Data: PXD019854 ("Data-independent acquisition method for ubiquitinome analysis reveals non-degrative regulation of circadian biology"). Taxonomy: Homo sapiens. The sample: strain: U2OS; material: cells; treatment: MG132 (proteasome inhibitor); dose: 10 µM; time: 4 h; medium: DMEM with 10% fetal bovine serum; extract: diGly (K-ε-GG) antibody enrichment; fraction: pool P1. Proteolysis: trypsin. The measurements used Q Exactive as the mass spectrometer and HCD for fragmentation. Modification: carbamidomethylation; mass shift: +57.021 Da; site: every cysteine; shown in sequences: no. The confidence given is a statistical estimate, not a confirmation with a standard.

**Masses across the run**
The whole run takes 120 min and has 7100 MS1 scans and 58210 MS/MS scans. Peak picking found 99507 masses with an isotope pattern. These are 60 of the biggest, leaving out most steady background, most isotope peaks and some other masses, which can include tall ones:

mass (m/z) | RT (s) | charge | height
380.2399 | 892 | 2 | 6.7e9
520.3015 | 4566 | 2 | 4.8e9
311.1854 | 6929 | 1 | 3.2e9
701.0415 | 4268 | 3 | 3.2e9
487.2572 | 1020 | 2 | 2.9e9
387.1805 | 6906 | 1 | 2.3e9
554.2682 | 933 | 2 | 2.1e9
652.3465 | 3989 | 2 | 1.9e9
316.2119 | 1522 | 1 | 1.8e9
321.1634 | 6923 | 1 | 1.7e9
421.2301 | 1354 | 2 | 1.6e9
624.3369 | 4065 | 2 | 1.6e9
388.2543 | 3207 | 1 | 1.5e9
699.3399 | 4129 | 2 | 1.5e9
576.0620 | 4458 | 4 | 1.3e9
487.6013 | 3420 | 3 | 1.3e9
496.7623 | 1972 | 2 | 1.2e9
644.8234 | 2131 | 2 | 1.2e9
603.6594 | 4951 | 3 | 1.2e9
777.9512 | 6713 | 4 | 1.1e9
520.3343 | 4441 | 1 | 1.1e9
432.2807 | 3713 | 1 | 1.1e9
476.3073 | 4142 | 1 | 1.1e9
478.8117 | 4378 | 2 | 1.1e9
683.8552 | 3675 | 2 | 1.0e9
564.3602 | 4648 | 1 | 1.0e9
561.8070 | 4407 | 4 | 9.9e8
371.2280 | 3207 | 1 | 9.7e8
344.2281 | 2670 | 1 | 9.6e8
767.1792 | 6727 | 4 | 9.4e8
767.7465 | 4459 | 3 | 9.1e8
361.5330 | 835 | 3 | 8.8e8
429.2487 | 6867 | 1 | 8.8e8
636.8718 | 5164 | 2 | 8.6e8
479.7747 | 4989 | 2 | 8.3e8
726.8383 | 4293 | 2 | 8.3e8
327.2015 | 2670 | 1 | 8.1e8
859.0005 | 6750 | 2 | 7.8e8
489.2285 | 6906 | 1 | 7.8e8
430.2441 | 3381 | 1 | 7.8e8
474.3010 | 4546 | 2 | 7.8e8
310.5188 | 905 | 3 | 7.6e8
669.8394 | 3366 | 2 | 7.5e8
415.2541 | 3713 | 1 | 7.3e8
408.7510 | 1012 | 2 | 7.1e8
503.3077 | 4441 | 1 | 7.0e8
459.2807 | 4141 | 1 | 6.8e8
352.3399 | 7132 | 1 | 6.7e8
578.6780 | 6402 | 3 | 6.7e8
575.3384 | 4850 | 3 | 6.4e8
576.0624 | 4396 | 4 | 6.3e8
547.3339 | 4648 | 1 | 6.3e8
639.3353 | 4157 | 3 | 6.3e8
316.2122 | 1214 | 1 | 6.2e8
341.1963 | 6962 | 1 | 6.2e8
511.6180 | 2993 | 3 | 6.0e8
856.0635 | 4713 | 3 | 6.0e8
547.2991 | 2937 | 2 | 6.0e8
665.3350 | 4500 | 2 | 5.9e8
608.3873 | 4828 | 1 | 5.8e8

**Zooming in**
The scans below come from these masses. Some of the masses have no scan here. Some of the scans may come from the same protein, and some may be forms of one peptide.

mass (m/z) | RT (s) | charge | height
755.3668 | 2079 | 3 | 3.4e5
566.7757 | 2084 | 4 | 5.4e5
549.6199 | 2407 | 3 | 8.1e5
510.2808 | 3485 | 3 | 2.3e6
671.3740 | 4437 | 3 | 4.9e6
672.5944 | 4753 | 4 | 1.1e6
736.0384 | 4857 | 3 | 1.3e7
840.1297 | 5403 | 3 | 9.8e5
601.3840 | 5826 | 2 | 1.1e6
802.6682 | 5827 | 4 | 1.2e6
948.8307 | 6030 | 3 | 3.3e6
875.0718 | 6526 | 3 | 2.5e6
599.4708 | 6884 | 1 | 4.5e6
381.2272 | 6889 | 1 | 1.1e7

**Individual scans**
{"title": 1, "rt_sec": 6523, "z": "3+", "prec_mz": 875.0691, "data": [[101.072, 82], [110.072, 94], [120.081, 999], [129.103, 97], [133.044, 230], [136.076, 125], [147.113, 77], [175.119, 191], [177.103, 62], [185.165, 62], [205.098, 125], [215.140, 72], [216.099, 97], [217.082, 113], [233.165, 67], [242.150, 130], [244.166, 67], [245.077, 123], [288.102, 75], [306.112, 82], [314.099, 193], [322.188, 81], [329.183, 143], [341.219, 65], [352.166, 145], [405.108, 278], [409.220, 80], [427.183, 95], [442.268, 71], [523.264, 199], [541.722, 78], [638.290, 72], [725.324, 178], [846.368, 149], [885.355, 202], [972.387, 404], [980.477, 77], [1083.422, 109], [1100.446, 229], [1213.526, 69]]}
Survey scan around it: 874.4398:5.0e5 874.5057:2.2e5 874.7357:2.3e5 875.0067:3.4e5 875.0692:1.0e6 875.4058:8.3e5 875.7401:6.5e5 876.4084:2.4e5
Peaks accounted for: y1 = 175.119, y2 = 322.188, y3 = 409.220, y4 = 523.264, y5 = 638.290, y6 = 725.324, y7 = 885.355, y8 = 972.387, y9 = 1100.446, y10 = 1213.526, b2 = 245.077, b3 = 405.108, b7 = 846.368, y9-NH3 = 1083.422, y9-H2O^2 = 541.722, a2 = 217.082, int FG-CO = 177.103, int FG = 205.098, int IT = 215.140, int TN = 216.099, int LQ = 242.150, int ITN = 329.183, int NLL = 341.219, int FGF = 352.166, int ITNL = 442.268, immonium Q = 101.072, immonium F = 120.081, immonium C(cam) = 133.044
Candidate: DECITNLLVFGFLQSCSDNSFR via the M+1 peak
Confidence: fairly high
Source protein: BH3-interacting domain death agonist (BID, P55957)

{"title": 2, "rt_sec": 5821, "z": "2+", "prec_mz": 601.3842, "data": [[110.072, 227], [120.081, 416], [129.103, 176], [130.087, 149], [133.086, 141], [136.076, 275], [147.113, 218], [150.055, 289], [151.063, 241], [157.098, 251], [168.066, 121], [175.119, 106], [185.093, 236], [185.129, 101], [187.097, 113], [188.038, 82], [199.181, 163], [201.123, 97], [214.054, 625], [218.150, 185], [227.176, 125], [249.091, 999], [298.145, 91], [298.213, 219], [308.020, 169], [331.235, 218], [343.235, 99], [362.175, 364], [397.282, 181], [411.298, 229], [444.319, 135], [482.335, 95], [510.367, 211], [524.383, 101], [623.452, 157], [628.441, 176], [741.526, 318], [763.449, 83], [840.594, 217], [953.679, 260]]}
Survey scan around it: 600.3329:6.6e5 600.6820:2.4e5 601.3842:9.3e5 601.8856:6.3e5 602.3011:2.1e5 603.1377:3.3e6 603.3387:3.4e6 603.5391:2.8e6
Peaks accounted for: y1 = 147.113, y2 = 218.150, y3 = 331.235, y4 = 444.319, y6 = 628.441, y7 = 741.526, y8 = 840.594, y9 = 953.679, b2 = 249.091, b3 = 362.175, y1-H2O = 129.103, y1-NH3 = 130.087, y2-NH3 = 201.123, b2-CH4SO = 185.093, int LAL = 298.213, int LVLA = 397.282, int LALL = 411.298
Candidate: TM(ox)LVLALLLAK
Confidence: high
Source protein: BH3-interacting domain death agonist (BID, P55957)

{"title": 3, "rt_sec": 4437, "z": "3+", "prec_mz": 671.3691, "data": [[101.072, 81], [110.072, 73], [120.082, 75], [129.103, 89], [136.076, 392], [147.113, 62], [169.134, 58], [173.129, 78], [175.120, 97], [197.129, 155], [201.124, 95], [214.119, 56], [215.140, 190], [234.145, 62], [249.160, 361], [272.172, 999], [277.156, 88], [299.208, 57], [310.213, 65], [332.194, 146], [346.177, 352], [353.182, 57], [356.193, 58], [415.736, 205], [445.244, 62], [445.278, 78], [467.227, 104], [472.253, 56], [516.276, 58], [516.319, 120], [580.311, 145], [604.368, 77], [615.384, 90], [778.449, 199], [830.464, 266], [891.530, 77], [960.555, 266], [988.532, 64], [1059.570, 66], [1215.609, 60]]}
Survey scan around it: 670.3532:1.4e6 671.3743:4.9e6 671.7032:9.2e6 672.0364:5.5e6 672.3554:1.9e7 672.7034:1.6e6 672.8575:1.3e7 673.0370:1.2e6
Peaks accounted for: y1 = 147.113, y2 = 234.145, y6 = 604.368, y8 = 830.464, y8^2 = 415.736, y10 = 988.532, y11 = 1059.570, y1-H2O = 129.103, b3-H2O = 353.182, b4-H2O = 467.227, b5-H2O = 580.311, a2 = 215.140, int IQN = 356.193, int K(gg)ASA = 472.253, immonium Q = 101.072
Candidate: EIQNLIK(gg)ASAPESGLLSK
Confidence: fairly high
Source protein: Isochorismatase domain-containing protein 1 (ISOC1, Q96CN7)

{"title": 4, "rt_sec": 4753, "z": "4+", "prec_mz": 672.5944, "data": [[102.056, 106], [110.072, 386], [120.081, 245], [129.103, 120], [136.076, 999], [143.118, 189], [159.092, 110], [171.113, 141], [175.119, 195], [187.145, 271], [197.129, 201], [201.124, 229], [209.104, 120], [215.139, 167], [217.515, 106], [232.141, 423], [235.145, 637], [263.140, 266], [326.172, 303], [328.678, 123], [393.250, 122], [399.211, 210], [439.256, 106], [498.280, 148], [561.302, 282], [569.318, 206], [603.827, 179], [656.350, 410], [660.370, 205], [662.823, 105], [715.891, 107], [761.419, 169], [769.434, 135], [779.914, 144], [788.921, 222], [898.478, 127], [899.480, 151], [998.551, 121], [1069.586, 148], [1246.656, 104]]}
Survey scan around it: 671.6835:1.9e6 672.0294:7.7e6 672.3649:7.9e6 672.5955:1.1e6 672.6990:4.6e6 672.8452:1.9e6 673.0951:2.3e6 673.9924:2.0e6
Peaks accounted for: y1 = 175.119, y2 = 232.141, y5 = 561.302, y6 = 660.370, y7 = 761.419, b2 = 263.140, b12^2 = 662.823, a2 = 235.145, int VA-CO = 143.118, int VA = 171.113, int LT-CO = 187.145, int LT-H2O = 197.129, int TV = 201.124, int LT = 215.139, immonium H = 110.072, immonium Y = 136.076
Candidate: YVAVM(ox)PPHIGDQPLTGAYTVTLDGR
Confidence: fairly high
Source protein: Flavin reductase (NADPH) (BLVRB, P30043)

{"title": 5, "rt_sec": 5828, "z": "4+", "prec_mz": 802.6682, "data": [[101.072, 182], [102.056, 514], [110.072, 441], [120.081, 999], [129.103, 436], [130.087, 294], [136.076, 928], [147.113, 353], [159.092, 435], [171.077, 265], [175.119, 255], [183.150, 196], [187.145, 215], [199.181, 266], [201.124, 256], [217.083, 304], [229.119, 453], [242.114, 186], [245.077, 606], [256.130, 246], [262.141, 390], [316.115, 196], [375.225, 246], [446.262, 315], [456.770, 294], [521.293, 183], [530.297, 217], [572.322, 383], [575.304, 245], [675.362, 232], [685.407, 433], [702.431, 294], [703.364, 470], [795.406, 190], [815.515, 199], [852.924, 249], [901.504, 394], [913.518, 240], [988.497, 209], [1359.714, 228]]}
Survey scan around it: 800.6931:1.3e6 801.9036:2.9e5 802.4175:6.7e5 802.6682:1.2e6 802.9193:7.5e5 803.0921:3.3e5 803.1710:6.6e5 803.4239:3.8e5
Peaks accounted for: y1 = 147.113, y2 = 262.141, y3 = 375.225, y4 = 446.262, y5 = 575.304, y6 = 703.364, y8 = 901.504, y9^2 = 572.322, y11 = 1359.714, y13^2 = 795.406, y14^2 = 852.924, y17^2 = 988.497, b6 = 702.431, b7 = 815.515, b9^2 = 530.297, y1-H2O = 129.103, y1-NH3 = 130.087, b6-NH3 = 685.407, b8-NH3 = 913.518, b8-H2O^2 = 456.770, b9-H2O^2 = 521.293, a1 = 101.072, int LD-CO = 201.124, int DT = 217.083, int LD = 229.119, int DE = 245.077, int DEA = 316.115, immonium E = 102.056, immonium H = 110.072
Candidate: QPHILLLDEATSALDTESEK(gg)VVQEALDK via the M+1 peak
Confidence: high
Source protein: ATP-dependent translocase ABCB1 (ABCB1, P08183)

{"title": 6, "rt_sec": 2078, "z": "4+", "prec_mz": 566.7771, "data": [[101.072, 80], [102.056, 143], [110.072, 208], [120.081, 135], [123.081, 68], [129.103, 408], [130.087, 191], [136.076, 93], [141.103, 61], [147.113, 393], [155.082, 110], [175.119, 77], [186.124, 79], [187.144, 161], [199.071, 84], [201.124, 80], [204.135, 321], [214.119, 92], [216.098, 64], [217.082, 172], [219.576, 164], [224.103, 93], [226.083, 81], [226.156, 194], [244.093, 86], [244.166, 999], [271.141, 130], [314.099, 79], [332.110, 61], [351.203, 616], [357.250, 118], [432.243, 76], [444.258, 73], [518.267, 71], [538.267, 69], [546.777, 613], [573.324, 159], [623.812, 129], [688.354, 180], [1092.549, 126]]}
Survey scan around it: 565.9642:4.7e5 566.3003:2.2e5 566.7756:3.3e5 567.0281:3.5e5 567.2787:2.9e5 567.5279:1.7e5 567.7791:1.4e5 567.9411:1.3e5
Peaks accounted for: y1 = 147.113, y2 = 244.166, y3 = 357.250, y5 = 573.324, y6 = 688.354, b6^2 = 432.243, b8 = 1092.549, b8^2 = 546.777, b10^2 = 623.812, y1-H2O = 129.103, y1-NH3 = 130.087, y2-H2O = 226.156, b8-NH3^2 = 538.267, int PG = 155.082, int DT-H2O = 199.071, int EN-CO = 216.098, int DT = 217.082, int EN-H2O = 226.083, int EN = 244.093, int DTD-H2O = 314.099, int DTD = 332.110, immonium Q = 101.072, immonium E = 102.056, immonium H = 110.072
Candidate: IK(gg)QHLENDPGSNEDTDIPK
Confidence: fairly high
Source protein: Thioredoxin-like protein 1 (TXNL1, O43396)

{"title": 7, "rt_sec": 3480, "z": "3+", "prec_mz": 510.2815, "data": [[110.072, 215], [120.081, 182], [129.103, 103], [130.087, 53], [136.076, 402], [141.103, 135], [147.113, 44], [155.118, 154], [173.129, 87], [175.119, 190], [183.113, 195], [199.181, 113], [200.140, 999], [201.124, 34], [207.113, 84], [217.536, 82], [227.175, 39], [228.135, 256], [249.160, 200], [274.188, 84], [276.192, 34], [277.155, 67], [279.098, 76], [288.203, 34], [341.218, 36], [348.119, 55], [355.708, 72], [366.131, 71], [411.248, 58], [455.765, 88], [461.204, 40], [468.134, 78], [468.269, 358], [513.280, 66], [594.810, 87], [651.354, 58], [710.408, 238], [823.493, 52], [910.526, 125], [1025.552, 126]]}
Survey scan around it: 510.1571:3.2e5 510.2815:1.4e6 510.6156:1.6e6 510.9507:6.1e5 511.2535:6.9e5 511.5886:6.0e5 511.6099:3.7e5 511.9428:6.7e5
Peaks accounted for: y1 = 175.119, y2 = 274.188, y3 = 411.248, y4 = 468.269, y5 = 710.408, y5^2 = 355.708, y6 = 823.493, y7 = 910.526, y7^2 = 455.765, y8 = 1025.552, y8^2 = 513.280, y9^2 = 594.810, y10^2 = 651.354, b2 = 228.135, b3 = 341.218, a2 = 200.140, int SI-CO = 173.129, int SI-H2O = 183.113, int II-CO = 199.181, int SI = 201.124, int II = 227.175, int IY-CO = 249.160, int IY = 277.155, int YD = 279.098, int YDS-H2O = 348.119, int YDS = 366.131, immonium H = 110.072, immonium Y = 136.076
Candidate: NIIYDSIK(gg)GHVR
Confidence: high
Source protein: Ethanolamine kinase 2 (ETNK2, Q9NVF9)

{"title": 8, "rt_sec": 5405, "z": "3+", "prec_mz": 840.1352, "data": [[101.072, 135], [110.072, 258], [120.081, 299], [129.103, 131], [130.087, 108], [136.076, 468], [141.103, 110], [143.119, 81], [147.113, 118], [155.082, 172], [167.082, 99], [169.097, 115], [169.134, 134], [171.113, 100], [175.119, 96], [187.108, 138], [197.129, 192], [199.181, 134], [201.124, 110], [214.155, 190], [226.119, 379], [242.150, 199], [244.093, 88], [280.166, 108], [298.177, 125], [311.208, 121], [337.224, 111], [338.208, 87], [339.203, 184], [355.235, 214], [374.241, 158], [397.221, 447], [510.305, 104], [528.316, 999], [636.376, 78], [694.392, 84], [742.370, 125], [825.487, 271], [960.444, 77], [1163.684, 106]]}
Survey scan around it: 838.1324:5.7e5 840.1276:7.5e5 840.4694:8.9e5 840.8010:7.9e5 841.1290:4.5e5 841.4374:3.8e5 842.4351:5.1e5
Peaks accounted for: y2 = 374.241, y4 = 528.316, y7 = 825.487, y11 = 1163.684, b2 = 242.150, b3 = 355.235, y4-H2O = 510.305, b3-H2O = 337.224, b3-NH3 = 338.208, a1 = 101.072, a2 = 214.155, int PGA = 226.119, int LPS-H2O = 280.166, int LPS = 298.177, int PGAL = 339.203, int PGK(gg) = 397.221, int PSLPGK(gg) = 694.392
Candidate: QILLGPNTGLSGGM(ox)PGALPSLPGK(gg)I
Confidence: fairly high
Source protein: Mitochondrial import receptor subunit TOM22 homolog (TOMM22, Q9NS69)

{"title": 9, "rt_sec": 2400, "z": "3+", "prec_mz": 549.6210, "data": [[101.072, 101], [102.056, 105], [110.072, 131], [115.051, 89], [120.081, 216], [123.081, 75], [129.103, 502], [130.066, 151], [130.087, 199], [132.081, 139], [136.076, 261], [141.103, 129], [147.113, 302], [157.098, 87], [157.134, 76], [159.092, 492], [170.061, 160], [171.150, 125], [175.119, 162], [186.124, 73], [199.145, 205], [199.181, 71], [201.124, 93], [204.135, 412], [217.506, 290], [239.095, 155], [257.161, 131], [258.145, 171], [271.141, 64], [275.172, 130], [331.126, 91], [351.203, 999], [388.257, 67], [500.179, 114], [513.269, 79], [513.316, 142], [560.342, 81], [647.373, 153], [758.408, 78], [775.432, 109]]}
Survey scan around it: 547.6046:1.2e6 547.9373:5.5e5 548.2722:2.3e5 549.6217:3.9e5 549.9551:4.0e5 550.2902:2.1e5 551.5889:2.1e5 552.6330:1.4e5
Peaks accounted for: y1 = 147.113, y2 = 275.172, y3 = 388.257, y5 = 560.342, y6 = 647.373, y7 = 775.432, y1-H2O = 129.103, y1-NH3 = 130.087, y2-H2O = 257.161, y2-NH3 = 258.145, y7-NH3 = 758.408, b4-NH3 = 500.179, int SNE = 331.126, immonium Q = 101.072, immonium E = 102.056, immonium W = 159.092
Candidate: WSNELK(gg)QSTAIQK
Confidence: high
Source protein: Ferry endosomal RAB5 effector complex subunit 3 (FERRY3, Q9NQ89)

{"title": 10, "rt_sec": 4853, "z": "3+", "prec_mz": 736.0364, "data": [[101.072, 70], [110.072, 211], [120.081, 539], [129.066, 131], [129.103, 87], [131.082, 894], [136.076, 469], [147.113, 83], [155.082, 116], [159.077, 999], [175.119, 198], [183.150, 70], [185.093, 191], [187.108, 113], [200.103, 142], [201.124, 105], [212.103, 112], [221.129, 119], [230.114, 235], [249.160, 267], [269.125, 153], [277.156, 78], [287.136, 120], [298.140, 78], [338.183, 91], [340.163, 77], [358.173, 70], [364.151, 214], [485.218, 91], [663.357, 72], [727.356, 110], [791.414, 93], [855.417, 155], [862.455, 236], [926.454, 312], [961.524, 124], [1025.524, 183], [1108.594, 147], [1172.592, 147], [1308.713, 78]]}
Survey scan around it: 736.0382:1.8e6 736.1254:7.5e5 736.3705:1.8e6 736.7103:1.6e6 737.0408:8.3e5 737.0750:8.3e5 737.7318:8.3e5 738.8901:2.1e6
Peaks accounted for: y1 = 175.119, y2 = 338.183, y3 = 485.218, y4 = 727.356, y5 = 855.417, y6 = 926.454, y7 = 1025.524, y8 = 1172.592, b2 = 159.077, b3 = 230.114, b4 = 287.136, b5 = 358.173, y4-CH4SO = 663.357, y5-CH4SO = 791.414, y6-CH4SO = 862.455, y7-CH4SO = 961.524, y8-CH4SO = 1108.594, y10-CH4SO = 1308.713, b3-H2O = 212.103, b4-H2O = 269.125, b5-H2O = 340.163, a2 = 131.082, int AG = 129.066, int AQ = 200.103, int LS = 201.124, int TFD = 364.151, immonium Q = 101.072, immonium F = 120.081, immonium Y = 136.076
Candidate: SAAGATFDLSLFVAQK(gg)M(ox)YR
Confidence: high
Source protein: Mitochondrial import receptor subunit TOM22 homolog (TOMM22, Q9NS69)

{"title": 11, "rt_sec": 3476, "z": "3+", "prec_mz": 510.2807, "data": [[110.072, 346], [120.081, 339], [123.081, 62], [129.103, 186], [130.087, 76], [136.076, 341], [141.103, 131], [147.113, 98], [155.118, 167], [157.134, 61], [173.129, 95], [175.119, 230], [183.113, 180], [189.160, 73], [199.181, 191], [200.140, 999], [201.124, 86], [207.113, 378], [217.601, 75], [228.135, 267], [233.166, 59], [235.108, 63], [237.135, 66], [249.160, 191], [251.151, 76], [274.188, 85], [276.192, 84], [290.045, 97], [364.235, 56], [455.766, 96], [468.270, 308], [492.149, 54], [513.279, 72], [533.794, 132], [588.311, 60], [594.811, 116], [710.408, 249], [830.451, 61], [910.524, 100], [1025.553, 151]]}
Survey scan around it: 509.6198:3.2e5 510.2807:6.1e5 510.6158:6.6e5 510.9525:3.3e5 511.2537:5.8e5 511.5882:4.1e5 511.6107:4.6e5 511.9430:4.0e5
Same precursor as scan 7 and at about the same time. Recurring here: that scan's y2, y4, y5, y7, y7^2, y8, y8^2 and y9^2.
Peaks accounted for: y1 = 175.119, y2 = 274.188, y4 = 468.270, y5 = 710.408, y7 = 910.524, y7^2 = 455.766, y8 = 1025.553, y8^2 = 513.279, y9^2 = 594.811, b2 = 228.135, a2 = 200.140, int SI-CO = 173.129, int SI-H2O = 183.113, int SI = 201.124, int HV = 237.135, immonium H = 110.072, immonium Y = 136.076
Candidate: NIIYDSIK(gg)GHVR
Confidence: high
Source protein: Ethanolamine kinase 2 (ETNK2, Q9NVF9)

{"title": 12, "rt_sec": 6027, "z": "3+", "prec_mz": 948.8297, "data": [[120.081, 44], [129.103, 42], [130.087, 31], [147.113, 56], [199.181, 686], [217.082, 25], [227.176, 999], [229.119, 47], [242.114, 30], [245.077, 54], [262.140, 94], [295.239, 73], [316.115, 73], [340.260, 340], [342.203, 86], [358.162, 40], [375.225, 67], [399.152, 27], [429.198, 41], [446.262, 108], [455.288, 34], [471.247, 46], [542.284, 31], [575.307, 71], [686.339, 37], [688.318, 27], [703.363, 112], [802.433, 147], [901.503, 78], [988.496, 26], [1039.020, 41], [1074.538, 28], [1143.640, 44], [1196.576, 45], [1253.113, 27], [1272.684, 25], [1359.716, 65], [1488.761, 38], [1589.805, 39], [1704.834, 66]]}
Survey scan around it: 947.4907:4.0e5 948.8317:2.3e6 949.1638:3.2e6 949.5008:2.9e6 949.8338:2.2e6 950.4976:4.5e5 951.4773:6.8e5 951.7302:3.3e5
Peaks accounted for: y1 = 147.113, y2 = 262.140, y3 = 375.225, y4 = 446.262, y5 = 575.307, y6 = 703.363, y7 = 802.433, y8 = 901.503, y9 = 1143.640, y10 = 1272.684, y11 = 1359.716, y12 = 1488.761, y13 = 1589.805, y14 = 1704.834, y17^2 = 988.496, y18^2 = 1039.020, y19^2 = 1074.538, y21^2 = 1196.576, y22^2 = 1253.113, b2 = 227.176, b3 = 340.260, y1-H2O = 129.103, y1-NH3 = 130.087, y6-NH3 = 686.339, a2 = 199.181, int DT = 217.082, int LD = 229.119, int DE = 245.077, int DEA = 316.115, int LLD = 342.203, int LDE = 358.162, int LDEA = 429.198, int LLLD = 455.288, int LLDE = 471.247
Candidate: ILLLDEATSALDTESEK(gg)VVQEALDK
Confidence: high
Source protein: ATP-dependent translocase ABCB1 (ABCB1, P08183) (or a close relative)

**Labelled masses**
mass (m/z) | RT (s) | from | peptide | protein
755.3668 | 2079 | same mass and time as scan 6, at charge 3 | IK(gg)QHLENDPGSNEDTDIPK | TXNL1
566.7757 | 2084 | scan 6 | IK(gg)QHLENDPGSNEDTDIPK | TXNL1
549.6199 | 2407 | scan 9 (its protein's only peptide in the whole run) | WSNELK(gg)QSTAIQK | FERRY3 (rests on one peptide)
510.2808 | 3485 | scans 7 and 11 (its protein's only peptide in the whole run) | NIIYDSIK(gg)GHVR | ETNK2 (rests on one peptide)
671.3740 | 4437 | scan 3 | EIQNLIK(gg)ASAPESGLLSK | ISOC1
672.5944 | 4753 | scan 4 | YVAVM(ox)PPHIGDQPLTGAYTVTLDGR | BLVRB
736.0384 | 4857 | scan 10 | SAAGATFDLSLFVAQK(gg)M(ox)YR | TOMM22
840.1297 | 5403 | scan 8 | QILLGPNTGLSGGM(ox)PGALPSLPGK(gg)I | TOMM22
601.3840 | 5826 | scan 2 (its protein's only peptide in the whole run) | TM(ox)LVLALLLAK | BID (rests on one peptide)
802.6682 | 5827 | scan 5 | QPHILLLDEATSALDTESEK(gg)VVQEALDK via the M+1 peak | ABCB1
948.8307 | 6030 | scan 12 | ILLLDEATSALDTESEK(gg)VVQEALDK | ABCB1 (or a close relative)
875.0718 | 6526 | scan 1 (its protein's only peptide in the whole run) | DECITNLLVFGFLQSCSDNSFR via the M+1 peak | BID (rests on one peptide)
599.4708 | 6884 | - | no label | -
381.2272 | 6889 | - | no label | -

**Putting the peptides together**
- Scans 1 and 2: 2 peptides of BH3-interacting domain death agonist (BID, P55957). These scans cover residues 13-34 and 147-157 of its 195 residues.
- Scans 5 and 12: 2 peptides of ATP-dependent translocase ABCB1 (ABCB1, P08183). These scans cover residues 1193-1220 of its 1280 residues. 1 of the peptides could also come from a close relative.
- Scans 8 and 10: 2 peptides of Mitochondrial import receptor subunit TOM22 homolog (TOMM22, Q9NS69). These scans cover residues 61-79 and 118-142 of its 142 residues.